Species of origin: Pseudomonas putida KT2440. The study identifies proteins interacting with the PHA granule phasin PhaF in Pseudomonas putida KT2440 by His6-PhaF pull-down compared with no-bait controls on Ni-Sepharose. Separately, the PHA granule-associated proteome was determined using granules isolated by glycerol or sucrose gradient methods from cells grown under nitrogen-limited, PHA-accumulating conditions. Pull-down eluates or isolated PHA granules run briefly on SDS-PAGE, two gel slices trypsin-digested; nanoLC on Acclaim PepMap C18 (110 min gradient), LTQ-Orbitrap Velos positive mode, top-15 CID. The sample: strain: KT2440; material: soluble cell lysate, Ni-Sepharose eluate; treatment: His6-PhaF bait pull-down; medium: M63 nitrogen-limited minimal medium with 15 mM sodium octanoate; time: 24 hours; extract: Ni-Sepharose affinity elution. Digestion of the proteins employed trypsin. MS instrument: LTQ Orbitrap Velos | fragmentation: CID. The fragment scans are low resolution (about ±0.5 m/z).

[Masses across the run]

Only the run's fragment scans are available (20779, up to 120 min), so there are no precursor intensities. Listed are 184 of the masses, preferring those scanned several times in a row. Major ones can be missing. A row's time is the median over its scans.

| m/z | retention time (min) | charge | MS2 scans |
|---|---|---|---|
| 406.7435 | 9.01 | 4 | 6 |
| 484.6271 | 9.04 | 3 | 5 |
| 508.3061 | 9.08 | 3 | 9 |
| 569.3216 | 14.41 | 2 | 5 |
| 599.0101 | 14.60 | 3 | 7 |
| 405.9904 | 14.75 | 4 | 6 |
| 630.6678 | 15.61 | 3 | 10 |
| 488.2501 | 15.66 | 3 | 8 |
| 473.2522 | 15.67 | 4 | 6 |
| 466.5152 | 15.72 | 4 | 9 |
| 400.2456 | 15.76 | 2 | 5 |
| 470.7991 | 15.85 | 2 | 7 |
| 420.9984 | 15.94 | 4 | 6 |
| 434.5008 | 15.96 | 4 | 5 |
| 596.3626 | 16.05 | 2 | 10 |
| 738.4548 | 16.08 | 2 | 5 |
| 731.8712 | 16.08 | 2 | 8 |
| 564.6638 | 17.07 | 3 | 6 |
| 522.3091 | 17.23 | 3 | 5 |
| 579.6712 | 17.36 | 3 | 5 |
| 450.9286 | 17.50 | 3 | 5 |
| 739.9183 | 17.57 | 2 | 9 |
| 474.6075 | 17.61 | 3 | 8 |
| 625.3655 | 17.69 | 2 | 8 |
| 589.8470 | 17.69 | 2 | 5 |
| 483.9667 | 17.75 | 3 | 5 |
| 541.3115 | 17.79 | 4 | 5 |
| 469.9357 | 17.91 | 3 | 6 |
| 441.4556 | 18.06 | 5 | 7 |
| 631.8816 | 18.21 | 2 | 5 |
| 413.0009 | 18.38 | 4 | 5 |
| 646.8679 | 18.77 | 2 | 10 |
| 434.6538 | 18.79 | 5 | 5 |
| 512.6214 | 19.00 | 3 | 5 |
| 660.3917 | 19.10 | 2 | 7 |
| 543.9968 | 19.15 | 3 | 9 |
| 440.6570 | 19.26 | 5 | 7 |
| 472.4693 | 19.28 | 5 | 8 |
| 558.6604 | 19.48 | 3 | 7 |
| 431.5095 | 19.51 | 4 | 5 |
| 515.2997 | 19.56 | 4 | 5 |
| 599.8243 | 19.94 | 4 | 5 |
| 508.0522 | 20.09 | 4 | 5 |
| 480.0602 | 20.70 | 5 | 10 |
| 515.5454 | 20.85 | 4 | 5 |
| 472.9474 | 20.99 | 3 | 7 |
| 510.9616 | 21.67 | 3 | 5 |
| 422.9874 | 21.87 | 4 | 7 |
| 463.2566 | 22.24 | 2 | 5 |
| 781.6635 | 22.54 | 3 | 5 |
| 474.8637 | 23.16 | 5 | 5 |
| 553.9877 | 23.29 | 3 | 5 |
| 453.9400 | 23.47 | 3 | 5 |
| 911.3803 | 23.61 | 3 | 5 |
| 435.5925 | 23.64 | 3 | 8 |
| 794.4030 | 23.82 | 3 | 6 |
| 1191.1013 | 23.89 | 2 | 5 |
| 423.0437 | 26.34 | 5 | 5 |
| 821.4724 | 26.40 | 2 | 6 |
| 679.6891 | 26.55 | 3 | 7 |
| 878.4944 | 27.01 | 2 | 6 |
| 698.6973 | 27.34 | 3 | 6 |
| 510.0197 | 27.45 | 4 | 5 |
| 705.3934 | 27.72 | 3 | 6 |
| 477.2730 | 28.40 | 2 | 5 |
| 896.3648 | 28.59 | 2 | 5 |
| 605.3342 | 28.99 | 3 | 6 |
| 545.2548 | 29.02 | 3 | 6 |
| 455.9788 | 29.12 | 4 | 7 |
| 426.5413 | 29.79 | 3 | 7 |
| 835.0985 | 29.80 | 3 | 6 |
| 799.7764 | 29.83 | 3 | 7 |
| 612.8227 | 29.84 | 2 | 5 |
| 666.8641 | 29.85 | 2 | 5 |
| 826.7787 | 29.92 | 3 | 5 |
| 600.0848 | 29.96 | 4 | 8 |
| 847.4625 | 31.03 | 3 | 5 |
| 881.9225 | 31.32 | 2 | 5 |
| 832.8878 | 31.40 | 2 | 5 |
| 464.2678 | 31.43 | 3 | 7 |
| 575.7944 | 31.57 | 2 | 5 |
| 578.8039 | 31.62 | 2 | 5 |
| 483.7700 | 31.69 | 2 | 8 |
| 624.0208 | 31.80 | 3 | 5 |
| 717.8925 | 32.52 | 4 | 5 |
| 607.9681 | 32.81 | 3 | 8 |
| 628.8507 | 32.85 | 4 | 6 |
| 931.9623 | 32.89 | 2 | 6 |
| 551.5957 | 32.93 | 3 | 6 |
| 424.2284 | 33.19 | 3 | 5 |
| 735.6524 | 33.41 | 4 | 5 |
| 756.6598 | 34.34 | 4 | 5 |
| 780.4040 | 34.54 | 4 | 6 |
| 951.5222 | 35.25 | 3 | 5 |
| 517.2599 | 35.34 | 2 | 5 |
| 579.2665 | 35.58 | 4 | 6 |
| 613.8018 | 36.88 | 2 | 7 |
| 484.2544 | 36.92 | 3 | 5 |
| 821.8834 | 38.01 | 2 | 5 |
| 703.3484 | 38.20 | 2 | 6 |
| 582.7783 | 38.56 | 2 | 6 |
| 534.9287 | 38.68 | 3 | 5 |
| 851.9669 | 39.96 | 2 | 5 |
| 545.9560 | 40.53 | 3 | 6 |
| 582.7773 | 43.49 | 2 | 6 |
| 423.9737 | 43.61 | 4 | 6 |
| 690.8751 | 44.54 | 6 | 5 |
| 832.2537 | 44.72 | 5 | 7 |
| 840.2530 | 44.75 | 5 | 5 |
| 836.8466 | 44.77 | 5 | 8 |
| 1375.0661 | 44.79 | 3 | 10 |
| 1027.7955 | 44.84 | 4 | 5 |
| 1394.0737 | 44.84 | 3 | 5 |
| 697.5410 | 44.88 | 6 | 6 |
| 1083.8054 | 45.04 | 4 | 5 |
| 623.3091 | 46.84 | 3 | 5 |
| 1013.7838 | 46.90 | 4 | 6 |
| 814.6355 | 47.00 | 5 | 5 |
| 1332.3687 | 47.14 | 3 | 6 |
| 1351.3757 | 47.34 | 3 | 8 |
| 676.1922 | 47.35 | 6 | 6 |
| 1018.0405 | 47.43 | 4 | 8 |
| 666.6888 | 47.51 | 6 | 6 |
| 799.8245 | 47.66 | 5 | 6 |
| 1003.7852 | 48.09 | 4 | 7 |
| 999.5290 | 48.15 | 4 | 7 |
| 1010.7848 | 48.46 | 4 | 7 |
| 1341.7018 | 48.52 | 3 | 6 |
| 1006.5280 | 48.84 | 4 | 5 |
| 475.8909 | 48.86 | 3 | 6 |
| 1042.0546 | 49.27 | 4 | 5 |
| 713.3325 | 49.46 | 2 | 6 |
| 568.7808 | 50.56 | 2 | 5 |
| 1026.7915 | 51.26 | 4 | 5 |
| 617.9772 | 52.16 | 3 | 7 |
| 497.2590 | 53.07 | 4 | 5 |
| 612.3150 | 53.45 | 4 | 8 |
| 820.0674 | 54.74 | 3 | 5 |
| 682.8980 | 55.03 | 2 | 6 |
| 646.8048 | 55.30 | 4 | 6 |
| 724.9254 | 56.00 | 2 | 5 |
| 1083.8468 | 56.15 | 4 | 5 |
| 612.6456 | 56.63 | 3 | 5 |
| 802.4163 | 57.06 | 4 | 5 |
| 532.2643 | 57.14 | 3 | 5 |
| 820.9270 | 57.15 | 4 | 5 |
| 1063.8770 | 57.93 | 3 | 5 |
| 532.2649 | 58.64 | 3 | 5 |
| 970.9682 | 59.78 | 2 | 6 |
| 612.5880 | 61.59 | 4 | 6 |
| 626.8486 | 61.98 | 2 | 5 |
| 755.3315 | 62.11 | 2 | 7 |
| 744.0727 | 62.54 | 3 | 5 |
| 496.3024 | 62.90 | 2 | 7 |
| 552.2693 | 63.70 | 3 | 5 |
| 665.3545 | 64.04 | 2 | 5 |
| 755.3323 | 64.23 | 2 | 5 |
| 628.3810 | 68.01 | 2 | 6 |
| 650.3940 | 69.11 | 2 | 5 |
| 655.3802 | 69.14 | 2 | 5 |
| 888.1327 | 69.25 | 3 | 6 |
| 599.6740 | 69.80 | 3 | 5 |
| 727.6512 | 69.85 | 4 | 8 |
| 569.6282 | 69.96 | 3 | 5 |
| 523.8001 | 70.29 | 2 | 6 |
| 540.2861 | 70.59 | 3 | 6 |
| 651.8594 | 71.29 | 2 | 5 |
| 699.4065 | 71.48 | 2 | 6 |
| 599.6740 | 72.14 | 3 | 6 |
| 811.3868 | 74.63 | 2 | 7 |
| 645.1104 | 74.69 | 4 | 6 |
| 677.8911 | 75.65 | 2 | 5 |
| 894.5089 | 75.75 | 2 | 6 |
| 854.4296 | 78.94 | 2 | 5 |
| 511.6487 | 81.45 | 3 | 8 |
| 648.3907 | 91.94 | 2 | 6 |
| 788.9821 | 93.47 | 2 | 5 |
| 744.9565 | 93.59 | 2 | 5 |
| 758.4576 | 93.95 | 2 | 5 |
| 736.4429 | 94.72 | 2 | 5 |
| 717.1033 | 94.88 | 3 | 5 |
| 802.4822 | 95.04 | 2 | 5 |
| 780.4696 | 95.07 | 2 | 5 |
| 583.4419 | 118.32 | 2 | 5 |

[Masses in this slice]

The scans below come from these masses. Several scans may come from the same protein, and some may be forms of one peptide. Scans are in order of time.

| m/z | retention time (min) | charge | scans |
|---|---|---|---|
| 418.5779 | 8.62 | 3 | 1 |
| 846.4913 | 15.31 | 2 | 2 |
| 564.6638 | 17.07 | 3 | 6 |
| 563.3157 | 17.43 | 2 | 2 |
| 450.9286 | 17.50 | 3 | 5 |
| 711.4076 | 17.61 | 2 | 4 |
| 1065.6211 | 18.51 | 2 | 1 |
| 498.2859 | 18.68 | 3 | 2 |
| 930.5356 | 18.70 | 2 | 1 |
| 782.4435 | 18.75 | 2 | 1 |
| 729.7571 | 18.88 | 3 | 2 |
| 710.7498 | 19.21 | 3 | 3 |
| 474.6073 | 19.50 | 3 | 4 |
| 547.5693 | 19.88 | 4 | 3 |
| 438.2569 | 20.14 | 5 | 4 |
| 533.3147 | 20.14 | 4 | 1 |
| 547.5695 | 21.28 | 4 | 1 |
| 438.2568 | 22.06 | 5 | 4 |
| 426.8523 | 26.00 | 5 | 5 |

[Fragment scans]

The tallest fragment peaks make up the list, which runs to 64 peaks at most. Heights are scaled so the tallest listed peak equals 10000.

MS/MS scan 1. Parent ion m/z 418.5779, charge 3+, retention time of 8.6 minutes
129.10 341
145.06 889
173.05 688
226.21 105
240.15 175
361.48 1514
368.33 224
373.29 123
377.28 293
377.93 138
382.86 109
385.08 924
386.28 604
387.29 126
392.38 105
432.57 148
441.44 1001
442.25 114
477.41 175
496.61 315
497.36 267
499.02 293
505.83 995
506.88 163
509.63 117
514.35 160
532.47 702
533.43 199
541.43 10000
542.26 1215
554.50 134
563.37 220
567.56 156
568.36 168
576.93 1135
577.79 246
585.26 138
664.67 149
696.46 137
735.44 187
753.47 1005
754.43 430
Suggested sequence: TAAEKPAAKPAAK
Chance of being right: 0.99
Peak assignments: y8 (753.47) | y8(2+) (377.28) | y9(2+) (441.44) | y10(2+) (505.83) | y11(2+) (541.43) | y11(3+) (361.48) | y12(2+) (576.93) | y12(3+) (385.08) | b2 (173.05) | y1-H2O (129.10) | y11-H2O(2+) (532.47) | a2 or y3(2+) (145.06) | y8 M+1 (754.43)

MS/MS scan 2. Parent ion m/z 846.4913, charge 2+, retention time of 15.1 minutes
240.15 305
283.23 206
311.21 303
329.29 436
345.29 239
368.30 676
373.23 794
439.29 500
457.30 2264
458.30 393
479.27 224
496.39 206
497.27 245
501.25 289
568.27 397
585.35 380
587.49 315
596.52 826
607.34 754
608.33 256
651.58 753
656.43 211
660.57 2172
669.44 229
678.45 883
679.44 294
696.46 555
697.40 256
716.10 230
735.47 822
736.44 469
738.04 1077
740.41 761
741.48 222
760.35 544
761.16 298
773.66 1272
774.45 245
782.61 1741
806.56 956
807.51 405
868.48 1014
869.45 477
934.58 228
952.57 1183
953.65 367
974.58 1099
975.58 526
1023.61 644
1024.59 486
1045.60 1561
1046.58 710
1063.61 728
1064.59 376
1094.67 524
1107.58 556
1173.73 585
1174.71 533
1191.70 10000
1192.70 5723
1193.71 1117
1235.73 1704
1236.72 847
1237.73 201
Against scan 1, the neutral mass is about 438.26 Da heavier. Shifted by that mass, divided by the ion's charge: scan 1's y8 to 1191.70 (y13 here), y8(2+) to 596.52 (y13(2+) here), y9(2+) to 660.57 (y14(2+) here).
Suggested sequence: TAAEKPAAKPAAKPAAAK
Chance of being right: 0.99
Peak assignments: y5 (457.30) | y6 (585.35) | y7 (656.43) | y10 (952.57) | y11 (1023.61) | y12 (1094.67) | y13 (1191.70) | y13(2+) (596.52) | y14(2+) (660.57) | b4 (373.23) | b5 (501.25) | b7 (669.44) | b8 (740.41) | b9 (868.48) | b12 (1107.58) | b13 (1235.73) | b16(2+) (738.04) | b17(2+) (773.66) | y5-H2O (439.29) | y6-NH3 (568.27) | y9-H2O (806.56) | y10-H2O (934.58) | y13-H2O (1173.73) | a4 (345.29) | y5 M+1 (458.30) | b8 M+1 (741.48) | b9 M+1 (869.45) | y10 M+1 (953.65) | y11 M+1 (1024.59) | y13 M+1 (1192.70) | b13 M+1 (1236.72)

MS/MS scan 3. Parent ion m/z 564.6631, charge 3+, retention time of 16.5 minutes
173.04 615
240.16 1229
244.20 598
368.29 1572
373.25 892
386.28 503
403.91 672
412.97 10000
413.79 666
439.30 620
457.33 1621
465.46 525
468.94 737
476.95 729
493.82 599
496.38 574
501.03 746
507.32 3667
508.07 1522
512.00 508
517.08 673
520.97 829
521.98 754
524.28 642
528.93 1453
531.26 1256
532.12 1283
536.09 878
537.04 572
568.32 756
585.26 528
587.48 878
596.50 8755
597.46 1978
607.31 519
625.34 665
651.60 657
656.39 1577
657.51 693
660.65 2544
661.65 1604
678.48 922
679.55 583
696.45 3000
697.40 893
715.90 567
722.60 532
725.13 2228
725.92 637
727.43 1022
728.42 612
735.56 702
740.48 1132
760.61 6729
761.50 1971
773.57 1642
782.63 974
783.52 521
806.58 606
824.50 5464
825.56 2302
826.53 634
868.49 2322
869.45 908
The same neutral mass as scan 2, at another charge. Shared peaks include that scan's b4, b8, b9, b17(2+), y5, y7, y13(2+) and y14(2+).
Suggested sequence: TAAEKPAAKPAAKPAAAK
Chance of being right: 0.99
Peak assignments: y5 (457.33) | y7 (656.39) | y8 (727.43) | y9 (824.50) | y9(2+) (412.97) | y10(2+) (476.95) | y13(2+) (596.50) | y14(2+) (660.65) | y15(2+) (725.13) | y16(2+) (760.61) | y16(3+) (507.32) | y17(3+) (531.26) | b2 (173.04) | b3 (244.20) | b4 (373.25) | b8 (740.48) | b9 (868.49) | b17(2+) (773.57) | y5-H2O (439.30) | y6-NH3 (568.32) | y7 M+1 (657.51) | y8 M+1 (728.42) | y9 M+1 (825.56) | b9 M+1 (869.45)

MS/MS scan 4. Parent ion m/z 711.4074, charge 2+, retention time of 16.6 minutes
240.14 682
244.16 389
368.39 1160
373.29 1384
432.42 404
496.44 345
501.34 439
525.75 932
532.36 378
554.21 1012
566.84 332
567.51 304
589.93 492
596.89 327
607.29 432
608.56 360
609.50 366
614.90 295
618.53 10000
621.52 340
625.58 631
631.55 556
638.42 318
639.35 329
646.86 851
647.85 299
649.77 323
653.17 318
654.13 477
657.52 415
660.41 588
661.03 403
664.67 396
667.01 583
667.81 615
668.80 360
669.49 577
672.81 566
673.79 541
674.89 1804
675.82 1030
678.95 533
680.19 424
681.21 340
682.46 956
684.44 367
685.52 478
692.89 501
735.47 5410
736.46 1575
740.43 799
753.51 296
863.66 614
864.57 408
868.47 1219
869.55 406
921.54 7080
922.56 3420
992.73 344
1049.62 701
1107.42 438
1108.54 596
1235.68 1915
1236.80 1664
Relative to scan 1, this peptide measures about 168.09 Da heavier. Shifted by that mass, divided by the ion's charge: that scan's y8 to 921.54 (y10 here), y9(2+) to 525.75 (y11(2+) here), y10(2+) to 589.93 (y12(2+) here).
Suggested sequence: TAAEKPAAKPAAKPA
Chance of being right: 0.99
Peak assignments: y7 (682.46) | y8 (753.51) | y10 (921.54) | y11 (1049.62) | y11(2+) (525.75) | y12(2+) (589.93) | b3 (244.16) | b4 (373.29) | b5 (501.34) | b7 (669.49) | b8 (740.43) | b9 (868.47) | b13 (1235.68) | b13(2+) (618.53) | y8-H2O (735.47) | y6 or b12(2+) (554.21) | b9 M+1 (869.55) | y10 M+1 (922.56) | b13 M+1 (1236.80)

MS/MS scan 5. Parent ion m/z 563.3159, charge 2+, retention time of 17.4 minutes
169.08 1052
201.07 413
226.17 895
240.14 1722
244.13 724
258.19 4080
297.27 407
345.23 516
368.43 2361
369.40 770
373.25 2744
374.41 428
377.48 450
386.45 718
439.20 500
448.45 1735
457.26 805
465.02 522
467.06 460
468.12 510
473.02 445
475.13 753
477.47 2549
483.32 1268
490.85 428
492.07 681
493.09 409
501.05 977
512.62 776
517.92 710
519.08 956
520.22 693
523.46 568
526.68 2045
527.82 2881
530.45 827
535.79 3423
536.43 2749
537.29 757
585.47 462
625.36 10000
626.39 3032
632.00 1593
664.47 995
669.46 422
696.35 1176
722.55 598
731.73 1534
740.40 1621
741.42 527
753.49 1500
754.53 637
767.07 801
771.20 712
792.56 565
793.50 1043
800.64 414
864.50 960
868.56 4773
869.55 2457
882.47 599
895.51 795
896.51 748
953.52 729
Compared with scan 4, the neutral mass is about 296.18 Da lighter. Shared peaks include that scan's b3, b4, b7, b8 and b9. Moved by the same mass: scan 4's y8 to 457.26 (y5 here), y10 to 625.36 (y7 here), y11 to 753.49 (y8 here).
Suggested sequence: TAAEKPAAKPAA
Chance of being right: 0.99
Peak assignments: y3 (258.19) | y5 (457.26) | y7 (625.36) | y8 (753.49) | y9 (882.47) | y10 (953.52) | y10(2+) (477.47) | b3 (244.13) | b4 (373.25) | b7 (669.46) | b8 (740.40) | b9 (868.56) | y3-H2O (240.14) | y5-H2O (439.20) | y9-H2O (864.50) | b3-H2O (226.17) | b5-H2O (483.32) | a4 (345.23) | b4 M+1 (374.41) | y7 M+1 (626.39) | b8 M+1 (741.42) | y8 M+1 (754.53) | b9 M+1 (869.55)

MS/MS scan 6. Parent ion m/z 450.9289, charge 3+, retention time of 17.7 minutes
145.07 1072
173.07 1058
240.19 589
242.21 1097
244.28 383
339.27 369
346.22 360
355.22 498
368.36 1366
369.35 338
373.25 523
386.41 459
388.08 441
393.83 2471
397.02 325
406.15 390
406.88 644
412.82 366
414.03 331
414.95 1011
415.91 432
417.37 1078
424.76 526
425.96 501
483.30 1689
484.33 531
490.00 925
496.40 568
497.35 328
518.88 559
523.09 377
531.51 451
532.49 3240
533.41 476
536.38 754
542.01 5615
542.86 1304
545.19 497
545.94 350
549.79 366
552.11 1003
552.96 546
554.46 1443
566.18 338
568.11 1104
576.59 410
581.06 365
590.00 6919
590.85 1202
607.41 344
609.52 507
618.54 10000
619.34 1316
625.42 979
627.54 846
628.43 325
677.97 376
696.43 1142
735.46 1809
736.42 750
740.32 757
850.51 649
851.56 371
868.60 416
Relative to scan 4, the neutral mass is about 71.04 Da lighter. Recurring here: that scan's b4, b8, b9 and b13(2+). Moved by the same mass, divided by the ion's charge: that scan's b3 to 173.07 (b2 here), y11(2+) to 490.00 (y10(2+) here).
Suggested sequence: TAAEKPAAKPAAKP
Chance of being right: 0.99
Peak assignments: y10(2+) (490.00) | y12(2+) (590.00) | y12(3+) (393.83) | y13(2+) (625.42) | b2 (173.07) | b4 (373.25) | b8 (740.32) | b9 (868.60) | b11(2+) (518.88) | b13(2+) (618.54) | b4-H2O (355.22) | a2 (145.07) | y5(2+) or b5-H2O(2+) (242.21) | y4-H2O or y8-H2O(2+) (368.36) | y13(3+) or y9-NH3(2+) (417.37) | y5 or b10(2+) (483.30) | b12(2+) or y11(2+) (554.46)

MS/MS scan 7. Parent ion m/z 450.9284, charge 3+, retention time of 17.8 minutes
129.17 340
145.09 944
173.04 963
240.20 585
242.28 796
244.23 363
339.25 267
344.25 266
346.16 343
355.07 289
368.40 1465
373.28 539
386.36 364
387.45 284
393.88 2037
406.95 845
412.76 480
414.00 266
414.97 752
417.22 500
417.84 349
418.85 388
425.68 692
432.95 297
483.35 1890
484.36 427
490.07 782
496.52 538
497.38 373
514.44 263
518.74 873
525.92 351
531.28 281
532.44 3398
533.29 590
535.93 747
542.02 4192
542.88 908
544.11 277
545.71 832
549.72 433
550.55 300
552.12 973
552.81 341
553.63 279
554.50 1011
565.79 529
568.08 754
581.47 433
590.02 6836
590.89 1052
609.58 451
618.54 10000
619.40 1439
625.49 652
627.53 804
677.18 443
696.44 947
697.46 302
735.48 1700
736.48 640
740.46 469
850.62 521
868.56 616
The same precursor as scan 6 and at about the same time. Shared peaks include scan 6's b4, b8, b9, b11(2+), b13(2+), y12(2+), y12(3+) and y13(2+).
Suggested sequence: TAAEKPAAKPAAKP
Chance of being right: 0.99
Peak assignments: y4 (386.36) | y12(2+) (590.02) | y12(3+) (393.88) | y13(2+) (625.49) | b2 (173.04) | b4 (373.28) | b8 (740.46) | b9 (868.56) | b11(2+) (518.74) | b13(2+) (618.54) | a2 (145.09) | y5 or b10(2+) (483.35) | y11(2+) or b12(2+) (554.50)

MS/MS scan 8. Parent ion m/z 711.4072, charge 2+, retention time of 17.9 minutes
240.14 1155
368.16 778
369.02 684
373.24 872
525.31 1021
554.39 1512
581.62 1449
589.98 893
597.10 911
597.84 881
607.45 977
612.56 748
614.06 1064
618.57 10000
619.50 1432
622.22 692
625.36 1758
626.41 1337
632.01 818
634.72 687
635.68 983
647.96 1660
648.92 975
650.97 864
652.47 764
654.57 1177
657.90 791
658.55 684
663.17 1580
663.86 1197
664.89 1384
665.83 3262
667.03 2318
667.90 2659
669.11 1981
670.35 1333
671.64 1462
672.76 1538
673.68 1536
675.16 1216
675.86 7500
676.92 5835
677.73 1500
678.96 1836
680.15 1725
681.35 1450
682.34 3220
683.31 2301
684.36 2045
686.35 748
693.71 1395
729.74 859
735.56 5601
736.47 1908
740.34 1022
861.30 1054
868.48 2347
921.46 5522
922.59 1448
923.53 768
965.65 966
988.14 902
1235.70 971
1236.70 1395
Same precursor as scan 4. Recurring here: that scan's b8, b9, b13, b13(2+), y7, y10, y11(2+) and y12(2+).
Suggested sequence: TAAEKPAAKPAAKPA
Chance of being right: 0.98
Peak assignments: y6 (554.39) | y7 (682.34) | y10 (921.46) | y11(2+) (525.31) | y12(2+) (589.98) | y13(2+) (625.36) | b4 (373.24) | b8 (740.34) | b9 (868.48) | b10 (965.65) | b13 (1235.70) | b13(2+) (618.57) | y4-H2O (368.16) | b14-H2O(2+) (657.90) | y10 M+1 (922.59)

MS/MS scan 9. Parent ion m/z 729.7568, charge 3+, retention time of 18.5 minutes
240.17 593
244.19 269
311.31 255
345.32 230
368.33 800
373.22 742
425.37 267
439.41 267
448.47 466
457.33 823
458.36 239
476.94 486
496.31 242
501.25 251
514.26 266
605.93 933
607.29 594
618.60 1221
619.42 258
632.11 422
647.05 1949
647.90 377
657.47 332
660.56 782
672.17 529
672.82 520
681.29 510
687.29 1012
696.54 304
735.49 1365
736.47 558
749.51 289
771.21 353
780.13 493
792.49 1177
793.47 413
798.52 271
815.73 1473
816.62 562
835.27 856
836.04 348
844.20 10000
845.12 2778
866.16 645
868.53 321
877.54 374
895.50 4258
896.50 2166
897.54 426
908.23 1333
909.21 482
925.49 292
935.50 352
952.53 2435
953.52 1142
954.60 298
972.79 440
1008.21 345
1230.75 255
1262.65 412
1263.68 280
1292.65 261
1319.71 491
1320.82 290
Suggested sequence: TAAEKPAAKPAAK(cam)PAAAKPAAAK
Chance of being right: 0.20
Also possible: TAAEKPAAK(cam)PAAKPAAAKPAAAK [0.15]; anything else [0.65]
Positional isomers that this scan does not fully resolve.
Peak assignments, taking the likeliest candidate: y5 (457.33) | y9 (798.52) | y10 (895.50) | y14 (1319.71) | y14(2+) (660.56) | y18(2+) (844.20) | y19(2+) (908.23) | y19(3+) (605.93) | y20(2+) (972.79) | y21(2+) (1008.21) | b3 (244.19) | b4 (373.22) | b5 (501.25) | b9 (868.53) | b13 (1292.65) | b13(2+) (647.05) | b18(2+) (866.16) | y10-H2O (877.54) | y5 M+1 (458.36) | y10 M+1 (896.50) | y14 M+1 (1320.82)

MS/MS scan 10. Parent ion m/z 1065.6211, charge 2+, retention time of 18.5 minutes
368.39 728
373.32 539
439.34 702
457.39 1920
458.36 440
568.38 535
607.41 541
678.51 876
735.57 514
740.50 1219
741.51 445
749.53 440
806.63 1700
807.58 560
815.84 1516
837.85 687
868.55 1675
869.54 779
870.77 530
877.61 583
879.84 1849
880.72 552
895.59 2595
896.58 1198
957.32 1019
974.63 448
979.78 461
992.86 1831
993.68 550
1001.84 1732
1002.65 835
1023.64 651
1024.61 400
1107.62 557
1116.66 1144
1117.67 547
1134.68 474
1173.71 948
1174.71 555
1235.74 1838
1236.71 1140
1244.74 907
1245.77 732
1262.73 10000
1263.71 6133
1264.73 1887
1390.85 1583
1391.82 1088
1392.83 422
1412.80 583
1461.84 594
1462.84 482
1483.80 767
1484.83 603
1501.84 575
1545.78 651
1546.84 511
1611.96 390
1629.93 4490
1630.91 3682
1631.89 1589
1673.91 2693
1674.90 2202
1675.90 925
Compared with scan 2, the neutral mass is about 438.26 Da heavier. Recurring here: scan 2's b4, b8, b9, b12, b13 and y5. Shifted by that mass, divided by the ion's charge: scan 2's b16(2+) to 957.32 (b21(2+) here), b17(2+) to 992.86 (b22(2+) here), y6 to 1023.64 (y11 here), y10 to 1390.85 (y15 here), y11 to 1461.84 (y16 here).
Suggested sequence: TAAEKPAAKPAAKPAAAKPAAAK
Chance of being right: 0.99
Peak assignments: y5 (457.39) | y10 (895.59) | y11 (1023.64) | y14 (1262.73) | y15 (1390.85) | y16 (1461.84) | y18 (1629.93) | y18(2+) (815.84) | y19(2+) (879.84) | y21(2+) (979.78) | b4 (373.32) | b8 (740.50) | b9 (868.55) | b12 (1107.62) | b13 (1235.74) | b17 (1545.78) | b18 (1673.91) | b21(2+) (957.32) | b22(2+) (992.86) | y5-H2O (439.34) | y6-NH3 (568.38) | y10-H2O (877.61) | y14-H2O (1244.74) | y18-H2O (1611.96) | y5 M+1 (458.36) | b8 M+1 (741.51) | b9 M+1 (869.54) | y10 M+1 (896.58) | y11 M+1 (1024.61) | b13 M+1 (1236.71) | y14 M+1 (1263.71) | y15 M+1 (1391.82) | y16 M+1 (1462.84) | b17 M+1 (1546.84) | y18 M+1 (1630.91) | b18 M+1 (1674.90)

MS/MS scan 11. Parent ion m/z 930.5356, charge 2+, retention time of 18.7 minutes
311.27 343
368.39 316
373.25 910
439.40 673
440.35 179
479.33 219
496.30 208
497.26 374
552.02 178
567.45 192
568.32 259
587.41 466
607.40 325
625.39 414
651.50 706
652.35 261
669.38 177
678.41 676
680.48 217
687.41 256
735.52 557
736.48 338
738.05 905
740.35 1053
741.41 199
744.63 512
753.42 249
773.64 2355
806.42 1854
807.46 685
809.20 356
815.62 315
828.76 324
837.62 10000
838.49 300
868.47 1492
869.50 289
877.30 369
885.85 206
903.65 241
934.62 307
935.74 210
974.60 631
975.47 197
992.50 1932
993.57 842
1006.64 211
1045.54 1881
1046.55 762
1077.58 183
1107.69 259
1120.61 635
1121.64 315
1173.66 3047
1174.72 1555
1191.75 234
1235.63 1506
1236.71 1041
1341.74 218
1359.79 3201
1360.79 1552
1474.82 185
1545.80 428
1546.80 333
Against scan 2, this peptide measures about 168.09 Da heavier. The peaks in common include that scan's b4, b7, b8, b9, b12, b13, b16(2+) and b17(2+). Moved by the same mass: scan 2's y5 to 625.39 (y7 here), y6 to 753.42 (y8 here), y10 to 1120.61 (y12 here), y11 to 1191.75 (y13 here), y13 to 1359.79 (y15 here).
Suggested sequence: TAAEKPAAKPAAKPAAAKPA
Chance of being right: 0.99
Peak assignments: y7 (625.39) | y8 (753.42) | y11 (992.50) | y12 (1120.61) | y13 (1191.75) | y15 (1359.79) | y15(2+) (680.48) | y16(2+) (744.63) | b4 (373.25) | b7 (669.38) | b8 (740.35) | b9 (868.47) | b12 (1107.69) | b13 (1235.63) | b16 (1474.82) | b16(2+) (738.05) | b17 (1545.80) | b17(2+) (773.64) | b18(2+) (837.62) | y7-H2O (607.40) | y9-H2O (806.42) | y11-H2O (974.60) | y13-H2O (1173.66) | y15-H2O (1341.74) | b8 M+1 (741.41) | b9 M+1 (869.50) | y11 M+1 (993.57) | y12 M+1 (1121.64) | y13-H2O M+1 (1174.72) | b13 M+1 (1236.71) | y15 M+1 (1360.79) | b17 M+1 (1546.80)

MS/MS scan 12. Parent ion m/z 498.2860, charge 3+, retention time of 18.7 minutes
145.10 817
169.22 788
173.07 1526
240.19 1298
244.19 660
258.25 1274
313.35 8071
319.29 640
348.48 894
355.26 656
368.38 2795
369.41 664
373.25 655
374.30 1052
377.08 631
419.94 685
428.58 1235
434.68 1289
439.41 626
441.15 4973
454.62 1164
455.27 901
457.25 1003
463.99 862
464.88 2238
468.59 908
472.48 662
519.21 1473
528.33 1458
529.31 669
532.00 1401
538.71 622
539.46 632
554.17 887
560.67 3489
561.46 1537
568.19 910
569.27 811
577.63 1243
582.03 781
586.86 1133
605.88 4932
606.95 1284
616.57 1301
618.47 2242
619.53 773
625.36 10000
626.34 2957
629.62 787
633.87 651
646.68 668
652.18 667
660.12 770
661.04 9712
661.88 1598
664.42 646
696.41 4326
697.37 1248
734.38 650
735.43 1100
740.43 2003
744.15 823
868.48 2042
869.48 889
Compared with scan 4, this peptide measures about 71.04 Da heavier. Recurring here: scan 4's b3, b4, b8, b9 and b13(2+).
Suggested sequence: TAAEKPAAKPAAKPAA
Chance of being right: 0.99
Peak assignments: y3 (258.25) | y5 (457.25) | y6 (528.33) | y7 (625.36) | y7(2+) (313.35) | y12(2+) (560.67) | y14(2+) (661.04) | y14(3+) (441.15) | y15(2+) (696.41) | y15(3+) (464.88) | b2 (173.07) | b3 (244.19) | b4 (373.25) | b8 (740.43) | b9 (868.48) | b9(2+) (434.68) | b12(2+) (554.17) | b13(2+) (618.47) | b4-H2O (355.26) | a2 (145.10) | y6 M+1 (529.31) | y7 M+1 (626.34) | b9 M+1 (869.48)

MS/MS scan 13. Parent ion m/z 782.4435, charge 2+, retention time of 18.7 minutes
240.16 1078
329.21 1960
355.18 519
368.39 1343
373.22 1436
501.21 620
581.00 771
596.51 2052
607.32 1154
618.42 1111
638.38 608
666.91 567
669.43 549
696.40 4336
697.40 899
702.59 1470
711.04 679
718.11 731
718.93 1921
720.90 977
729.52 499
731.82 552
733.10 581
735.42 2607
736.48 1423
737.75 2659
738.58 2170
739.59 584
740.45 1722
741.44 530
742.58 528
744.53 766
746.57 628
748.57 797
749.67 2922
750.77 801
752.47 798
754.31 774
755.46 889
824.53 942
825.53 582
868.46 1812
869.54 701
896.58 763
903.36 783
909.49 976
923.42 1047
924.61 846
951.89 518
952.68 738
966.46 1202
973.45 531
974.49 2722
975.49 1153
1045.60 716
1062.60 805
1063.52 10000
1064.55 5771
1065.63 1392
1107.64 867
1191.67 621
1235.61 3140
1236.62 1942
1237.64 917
Compared with scan 12, the neutral mass is about 71.04 Da heavier. Shared peaks include scan 12's b4, b8, b9 and b13(2+). Shifted by that mass, divided by the ion's charge: that scan's y3 to 329.21 (y4 here), y7 to 696.40 (y8 here), y12(2+) to 596.51 (y13(2+) here), y15(2+) to 731.82 (y16(2+) here).
Suggested sequence: TAAEKPAAKPAAKPAAA
Chance of being right: 0.99
Peak assignments: y4 (329.21) | y8 (696.40) | y9 (824.53) | y11 (966.46) | y12 (1063.52) | y13 (1191.67) | y13(2+) (596.51) | y16(2+) (731.82) | b4 (373.22) | b5 (501.21) | b7 (669.43) | b8 (740.45) | b9 (868.46) | b12 (1107.64) | b13 (1235.61) | b13(2+) (618.42) | b15(2+) (702.59) | y12-H2O (1045.60) | b4-H2O (355.18) | y8 M+1 (697.40) | b8 M+1 (741.44) | y9 M+1 (825.53) | b9 M+1 (869.54) | y12 M+1 (1064.55) | b13 M+1 (1236.62)

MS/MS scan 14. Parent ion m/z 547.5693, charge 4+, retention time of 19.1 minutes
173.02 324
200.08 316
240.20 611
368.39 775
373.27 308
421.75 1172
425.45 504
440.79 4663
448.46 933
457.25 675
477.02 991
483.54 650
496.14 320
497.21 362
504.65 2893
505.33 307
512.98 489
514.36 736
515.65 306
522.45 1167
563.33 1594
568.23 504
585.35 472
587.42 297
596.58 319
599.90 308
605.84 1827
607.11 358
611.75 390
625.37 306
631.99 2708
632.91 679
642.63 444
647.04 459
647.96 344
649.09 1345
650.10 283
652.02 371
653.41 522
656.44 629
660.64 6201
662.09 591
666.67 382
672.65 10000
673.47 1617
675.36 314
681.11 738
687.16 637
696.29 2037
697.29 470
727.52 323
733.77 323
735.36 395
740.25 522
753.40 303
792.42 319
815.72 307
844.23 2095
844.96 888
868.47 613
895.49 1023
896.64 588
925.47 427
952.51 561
Relative to scan 10, the neutral mass is about 57.02 Da heavier. Recurring here: scan 10's b4, b8, b9, y5 and y10. Moved by the same mass, divided by the ion's charge: that scan's y18(2+) to 844.23.
Suggested sequence: TAAEKPAAKPAAK(cam)PAAAKPAAAK
Chance of being right: 0.50
Also possible: TAAEKPAAK(cam)PAAKPAAAKPAAAK [0.15]; anything else [0.35]
Positional isomers that this scan does not fully resolve.
Peak assignments, taking the likeliest candidate: y5 (457.25) | y6 (585.35) | y7 (656.44) | y8 (727.52) | y10 (895.49) | y10(2+) (448.46) | y14(2+) (660.64) | y14(3+) (440.79) | y18(2+) (844.23) | y18(3+) (563.33) | y19(3+) (605.84) | y20(3+) (649.09) | y21(3+) (672.65) | y22(3+) (696.29) | b2 (173.02) | b4 (373.27) | b8 (740.25) | b9 (868.47) | b13(2+) (647.04) | y10 M+1 (896.64)

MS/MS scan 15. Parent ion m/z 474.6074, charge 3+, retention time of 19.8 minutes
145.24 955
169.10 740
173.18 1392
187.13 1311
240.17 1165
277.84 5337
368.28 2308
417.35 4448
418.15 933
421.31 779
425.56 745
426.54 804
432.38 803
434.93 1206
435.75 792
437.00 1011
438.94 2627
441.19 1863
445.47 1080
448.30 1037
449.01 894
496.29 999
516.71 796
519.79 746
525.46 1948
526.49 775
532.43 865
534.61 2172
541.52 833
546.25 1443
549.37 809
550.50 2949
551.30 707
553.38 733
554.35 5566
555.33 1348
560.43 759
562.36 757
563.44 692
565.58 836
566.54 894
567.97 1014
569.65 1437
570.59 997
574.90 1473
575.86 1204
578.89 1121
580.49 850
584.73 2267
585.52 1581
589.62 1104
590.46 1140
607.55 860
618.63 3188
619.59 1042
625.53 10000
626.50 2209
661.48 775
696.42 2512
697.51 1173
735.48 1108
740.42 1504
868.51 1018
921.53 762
Same neutral mass as scan 4, at another charge, but 3 min later. The peaks in common include scan 4's b8, b9, b13(2+), y10 and y11(2+).
Suggested sequence: TAAEKPAAKPAAKPA
Chance of being right: 0.99
Peak assignments: y2 (187.13) | y6 (554.35) | y6(2+) (277.84) | y10 (921.53) | y11(2+) (525.46) | y13(2+) (625.53) | y13(3+) (417.35) | y14(3+) (441.19) | b2 (173.18) | b8 (740.42) | b9 (868.51) | b9(2+) (434.93) | b13(2+) (618.63) | y2-H2O (169.10) | y6 M+1 (555.33)

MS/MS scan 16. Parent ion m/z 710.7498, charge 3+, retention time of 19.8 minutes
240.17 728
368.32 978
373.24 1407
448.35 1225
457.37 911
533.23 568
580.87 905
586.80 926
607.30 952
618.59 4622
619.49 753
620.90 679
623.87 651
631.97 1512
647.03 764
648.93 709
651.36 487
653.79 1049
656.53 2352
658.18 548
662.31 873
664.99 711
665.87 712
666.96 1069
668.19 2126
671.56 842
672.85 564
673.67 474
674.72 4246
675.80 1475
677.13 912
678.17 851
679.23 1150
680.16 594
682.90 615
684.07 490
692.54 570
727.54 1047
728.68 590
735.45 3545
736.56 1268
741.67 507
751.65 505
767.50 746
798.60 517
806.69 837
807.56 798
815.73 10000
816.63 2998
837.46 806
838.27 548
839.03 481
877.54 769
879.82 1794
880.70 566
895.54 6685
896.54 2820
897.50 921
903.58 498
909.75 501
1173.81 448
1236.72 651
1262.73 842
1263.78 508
Same neutral mass as scan 10, at another charge. Recurring here: scan 10's b4, y5, y10, y14, y18(2+) and y19(2+).
Suggested sequence: TAAEKPAAKPAAKPAAAKPAAAK
Chance of being right: 0.90
Peak assignments: y5 (457.37) | y7 (656.53) | y8 (727.54) | y9 (798.60) | y10 (895.54) | y10(2+) (448.35) | y14 (1262.73) | y14(2+) (631.97) | y18(2+) (815.73) | y19(2+) (879.82) | y19(3+) (586.80) | y21(3+) (653.79) | y22(3+) (677.13) | b4 (373.24) | b13(2+) (618.59) | b14(2+) (666.96) | b18(2+) (837.46) | b22(3+) (662.31) | b7-H2O (651.36) | y8 M+1 (728.68) | y10 M+1 (896.54) | y14 M+1 (1263.78)

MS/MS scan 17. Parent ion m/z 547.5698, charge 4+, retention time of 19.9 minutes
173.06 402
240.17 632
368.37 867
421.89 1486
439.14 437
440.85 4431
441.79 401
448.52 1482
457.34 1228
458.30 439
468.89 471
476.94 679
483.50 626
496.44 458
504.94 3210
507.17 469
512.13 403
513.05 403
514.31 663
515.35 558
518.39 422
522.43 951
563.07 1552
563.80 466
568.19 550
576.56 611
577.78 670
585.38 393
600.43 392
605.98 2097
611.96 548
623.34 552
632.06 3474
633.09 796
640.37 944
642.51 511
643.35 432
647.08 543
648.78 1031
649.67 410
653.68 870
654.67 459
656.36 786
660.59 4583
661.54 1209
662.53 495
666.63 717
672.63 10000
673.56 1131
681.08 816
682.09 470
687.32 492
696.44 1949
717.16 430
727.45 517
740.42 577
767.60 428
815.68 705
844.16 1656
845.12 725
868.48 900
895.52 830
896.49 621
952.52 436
Relative to scan 10, this peptide measures about 57.02 Da heavier. The peaks in common include scan 10's b8, b9, y5 and y10. Moved by the same mass, divided by the ion's charge: scan 10's y18(2+) to 844.16.
Suggested sequence: TAAEKPAAKPAAK(cam)PAAAKPAAAK
Chance of being right: 0.65
Also possible: anything else [0.35]
Peak assignments: y5 (457.34) | y6 (585.38) | y7 (656.36) | y8 (727.45) | y10 (895.52) | y10(2+) (448.52) | y12(2+) (576.56) | y13(2+) (611.96) | y14(2+) (660.59) | y14(3+) (440.85) | y18(2+) (844.16) | y18(3+) (563.07) | y19(3+) (605.98) | y20(3+) (648.78) | y21(3+) (672.63) | y22(3+) (696.44) | b2 (173.06) | b8 (740.42) | b9 (868.48) | b13(2+) (647.08) | b22(3+) (681.08) | y5 M+1 (458.30)

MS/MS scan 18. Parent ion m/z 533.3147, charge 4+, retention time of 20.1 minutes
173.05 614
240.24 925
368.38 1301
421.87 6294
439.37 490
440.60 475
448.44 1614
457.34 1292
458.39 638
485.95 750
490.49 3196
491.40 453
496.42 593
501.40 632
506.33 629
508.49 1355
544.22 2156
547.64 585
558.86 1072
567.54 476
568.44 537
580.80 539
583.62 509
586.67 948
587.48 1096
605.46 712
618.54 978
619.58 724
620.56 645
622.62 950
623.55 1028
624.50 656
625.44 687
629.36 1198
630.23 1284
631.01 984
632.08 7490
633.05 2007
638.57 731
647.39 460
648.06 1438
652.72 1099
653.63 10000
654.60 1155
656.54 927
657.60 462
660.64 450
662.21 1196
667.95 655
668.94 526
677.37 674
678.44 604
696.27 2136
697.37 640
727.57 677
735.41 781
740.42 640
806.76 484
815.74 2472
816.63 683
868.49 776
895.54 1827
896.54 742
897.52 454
The same neutral mass as scan 10, in a different charge state, but 2 min later. The peaks in common include scan 10's b8, b9, y5, y10 and y18(2+).
Suggested sequence: TAAEKPAAKPAAKPAAAKPAAAK
Chance of being right: 0.99
Peak assignments: y5 (457.34) | y7 (656.54) | y8 (727.57) | y10 (895.54) | y10(2+) (448.44) | y14(2+) (632.08) | y14(3+) (421.87) | y15(2+) (696.27) | y18(2+) (815.74) | y18(3+) (544.22) | y21(3+) (653.63) | b2 (173.05) | b5 (501.40) | b8 (740.42) | b9 (868.49) | b13(2+) (618.54) | b18(3+) (558.86) | b22(3+) (662.21) | y7 M+1 (657.60) | y10 M+1 (896.54)

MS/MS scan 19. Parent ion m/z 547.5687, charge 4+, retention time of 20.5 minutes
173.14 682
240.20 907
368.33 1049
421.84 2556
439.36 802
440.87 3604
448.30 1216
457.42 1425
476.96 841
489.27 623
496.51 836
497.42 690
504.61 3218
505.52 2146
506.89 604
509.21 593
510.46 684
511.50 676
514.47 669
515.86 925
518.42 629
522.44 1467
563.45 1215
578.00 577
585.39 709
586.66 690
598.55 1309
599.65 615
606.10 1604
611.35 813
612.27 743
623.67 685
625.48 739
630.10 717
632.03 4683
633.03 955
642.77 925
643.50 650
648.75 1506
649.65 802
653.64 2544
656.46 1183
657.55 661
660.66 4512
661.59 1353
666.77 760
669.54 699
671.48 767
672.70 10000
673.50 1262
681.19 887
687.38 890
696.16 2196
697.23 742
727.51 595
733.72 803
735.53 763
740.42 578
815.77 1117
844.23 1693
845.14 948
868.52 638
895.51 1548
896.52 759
Suggested sequence: none found

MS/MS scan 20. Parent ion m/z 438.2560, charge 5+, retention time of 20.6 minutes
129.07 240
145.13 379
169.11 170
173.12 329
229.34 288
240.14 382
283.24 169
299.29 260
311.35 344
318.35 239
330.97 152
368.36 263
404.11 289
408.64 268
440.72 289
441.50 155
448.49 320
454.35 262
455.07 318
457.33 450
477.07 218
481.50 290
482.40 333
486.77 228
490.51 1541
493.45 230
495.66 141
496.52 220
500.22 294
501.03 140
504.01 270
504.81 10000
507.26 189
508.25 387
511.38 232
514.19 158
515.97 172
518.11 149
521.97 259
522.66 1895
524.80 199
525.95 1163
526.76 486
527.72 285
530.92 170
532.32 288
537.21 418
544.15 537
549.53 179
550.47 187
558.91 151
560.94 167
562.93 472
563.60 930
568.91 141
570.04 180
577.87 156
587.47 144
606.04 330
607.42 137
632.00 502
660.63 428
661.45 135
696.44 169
Suggested sequence: no confident match

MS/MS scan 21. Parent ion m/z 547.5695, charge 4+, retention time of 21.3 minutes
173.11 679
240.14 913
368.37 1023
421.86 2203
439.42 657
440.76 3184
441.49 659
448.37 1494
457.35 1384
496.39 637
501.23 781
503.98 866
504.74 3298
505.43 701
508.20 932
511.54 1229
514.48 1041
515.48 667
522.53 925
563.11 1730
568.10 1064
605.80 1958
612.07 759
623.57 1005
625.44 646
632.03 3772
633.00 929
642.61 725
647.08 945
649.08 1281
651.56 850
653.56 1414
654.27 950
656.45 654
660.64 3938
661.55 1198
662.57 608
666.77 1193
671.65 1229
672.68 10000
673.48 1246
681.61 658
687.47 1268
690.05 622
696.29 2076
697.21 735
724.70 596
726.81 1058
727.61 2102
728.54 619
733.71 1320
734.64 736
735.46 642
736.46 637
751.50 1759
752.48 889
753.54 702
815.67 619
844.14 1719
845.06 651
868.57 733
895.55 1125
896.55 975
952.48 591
Suggested sequence: unassigned

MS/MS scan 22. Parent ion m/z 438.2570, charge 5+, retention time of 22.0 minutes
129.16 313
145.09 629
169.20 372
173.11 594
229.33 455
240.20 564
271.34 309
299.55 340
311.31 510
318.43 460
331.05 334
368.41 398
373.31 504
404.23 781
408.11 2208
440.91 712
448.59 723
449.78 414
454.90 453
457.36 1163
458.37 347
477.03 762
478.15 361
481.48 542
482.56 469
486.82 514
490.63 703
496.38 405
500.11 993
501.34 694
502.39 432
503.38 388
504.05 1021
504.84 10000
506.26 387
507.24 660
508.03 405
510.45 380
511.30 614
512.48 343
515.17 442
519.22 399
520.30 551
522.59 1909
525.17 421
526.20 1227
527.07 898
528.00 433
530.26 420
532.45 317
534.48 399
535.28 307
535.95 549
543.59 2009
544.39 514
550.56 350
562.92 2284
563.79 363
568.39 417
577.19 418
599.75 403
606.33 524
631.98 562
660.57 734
Suggested sequence: TAAEKPAAK(cam)PAAKPAAAKPAAAK
Chance of being right: 0.25
Also possible: TAAEKPAAKPAAKPAAAK(cam)PAAAK [0.10]; TAAEKPAAKPAAK(cam)PAAAKPAAAK [0.10]; TAAEK(cam)PAAKPAAKPAAAKPAAAK [0.05]; anything else [0.50]
Positional isomers that this scan does not fully resolve.
Peak assignments, taking the likeliest candidate: y5 (457.36) | b2 (173.11) | b4 (373.31) | y5 M+1 (458.37)

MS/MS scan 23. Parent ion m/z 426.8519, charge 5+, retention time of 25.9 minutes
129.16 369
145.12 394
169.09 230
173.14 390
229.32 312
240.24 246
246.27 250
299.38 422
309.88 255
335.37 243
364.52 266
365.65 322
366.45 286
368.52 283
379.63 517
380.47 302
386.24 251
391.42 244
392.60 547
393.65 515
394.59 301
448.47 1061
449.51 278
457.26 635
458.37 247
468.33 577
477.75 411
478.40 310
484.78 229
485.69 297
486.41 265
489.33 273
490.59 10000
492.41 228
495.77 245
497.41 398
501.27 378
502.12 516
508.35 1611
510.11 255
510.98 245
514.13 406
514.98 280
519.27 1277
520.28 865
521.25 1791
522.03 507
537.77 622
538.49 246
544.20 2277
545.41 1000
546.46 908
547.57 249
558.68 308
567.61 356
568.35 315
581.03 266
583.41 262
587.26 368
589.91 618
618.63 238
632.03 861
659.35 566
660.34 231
The same neutral mass as scan 16, in a different charge state, but 6 min later. Recurring here: that scan's y5, y10(2+) and y14(2+).
Suggested sequence: TAAEKPAAKPAAKPAAAKPAAAK
Chance of being right: 0.99
Peak assignments: y5 (457.26) | y10(2+) (448.47) | y14(2+) (632.03) | y18(3+) (544.20) | b2 (173.14) | b5 (501.27) | b11(2+) (519.27) | y5 M+1 (458.37)

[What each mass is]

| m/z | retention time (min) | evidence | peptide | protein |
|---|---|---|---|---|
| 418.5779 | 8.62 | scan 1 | TAAEKPAAKPAAK | Polyhydroxyalkanoate granule-associated protein GA2 (Q88D21) |
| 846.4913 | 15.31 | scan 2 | TAAEKPAAKPAAKPAAAK | Polyhydroxyalkanoate granule-associated protein GA2 (Q88D21) |
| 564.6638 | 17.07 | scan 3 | TAAEKPAAKPAAKPAAAK | Polyhydroxyalkanoate granule-associated protein GA2 (Q88D21) |
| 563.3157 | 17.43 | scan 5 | TAAEKPAAKPAA | Polyhydroxyalkanoate granule-associated protein GA2 (Q88D21) |
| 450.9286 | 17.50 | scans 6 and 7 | TAAEKPAAKPAAKP | Polyhydroxyalkanoate granule-associated protein GA2 (Q88D21) |
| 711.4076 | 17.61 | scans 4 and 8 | TAAEKPAAKPAAKPA | Polyhydroxyalkanoate granule-associated protein GA2 (Q88D21) |
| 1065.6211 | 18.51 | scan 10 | TAAEKPAAKPAAKPAAAKPAAAK | Polyhydroxyalkanoate granule-associated protein GA2 (Q88D21) |
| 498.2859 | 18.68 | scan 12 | TAAEKPAAKPAAKPAA | Polyhydroxyalkanoate granule-associated protein GA2 (Q88D21) |
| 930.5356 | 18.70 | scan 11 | TAAEKPAAKPAAKPAAAKPA | Polyhydroxyalkanoate granule-associated protein GA2 (Q88D21) |
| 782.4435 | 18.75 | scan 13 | TAAEKPAAKPAAKPAAA | Polyhydroxyalkanoate granule-associated protein GA2 (Q88D21) |
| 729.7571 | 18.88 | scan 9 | TAAEKPAAKPAAK(cam)PAAAKPAAAK (only a guess) | Polyhydroxyalkanoate granule-associated protein GA2 (Q88D21), if the peptide is right |
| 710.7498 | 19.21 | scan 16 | TAAEKPAAKPAAKPAAAKPAAAK | Polyhydroxyalkanoate granule-associated protein GA2 (Q88D21) |
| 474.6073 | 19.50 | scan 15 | TAAEKPAAKPAAKPA | Polyhydroxyalkanoate granule-associated protein GA2 (Q88D21) |
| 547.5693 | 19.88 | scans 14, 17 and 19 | TAAEKPAAKPAAK(cam)PAAAKPAAAK (uncertain) | Polyhydroxyalkanoate granule-associated protein GA2 (Q88D21), if the peptide is right |
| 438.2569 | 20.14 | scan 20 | unknown | - |
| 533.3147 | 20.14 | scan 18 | TAAEKPAAKPAAKPAAAKPAAAK | Polyhydroxyalkanoate granule-associated protein GA2 (Q88D21) |
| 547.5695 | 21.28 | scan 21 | unknown | - |
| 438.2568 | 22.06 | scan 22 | TAAEKPAAK(cam)PAAKPAAAKPAAAK (only a guess) | Polyhydroxyalkanoate granule-associated protein GA2 (Q88D21), if the peptide is right |
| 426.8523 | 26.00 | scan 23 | TAAEKPAAKPAAKPAAAKPAAAK | Polyhydroxyalkanoate granule-associated protein GA2 (Q88D21) |

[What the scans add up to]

- Scans 1, 2, 3, 4, 5, 6, 7, 8, 10, 11, 12, 13, 15, 16, 18 and 23: 9 peptides of Polyhydroxyalkanoate granule-associated protein GA2 (PP_5007, Q88D21). These scans cover residues 187-209 of its 261 residues. Scans 9, 14, 17 and 22 may belong here too.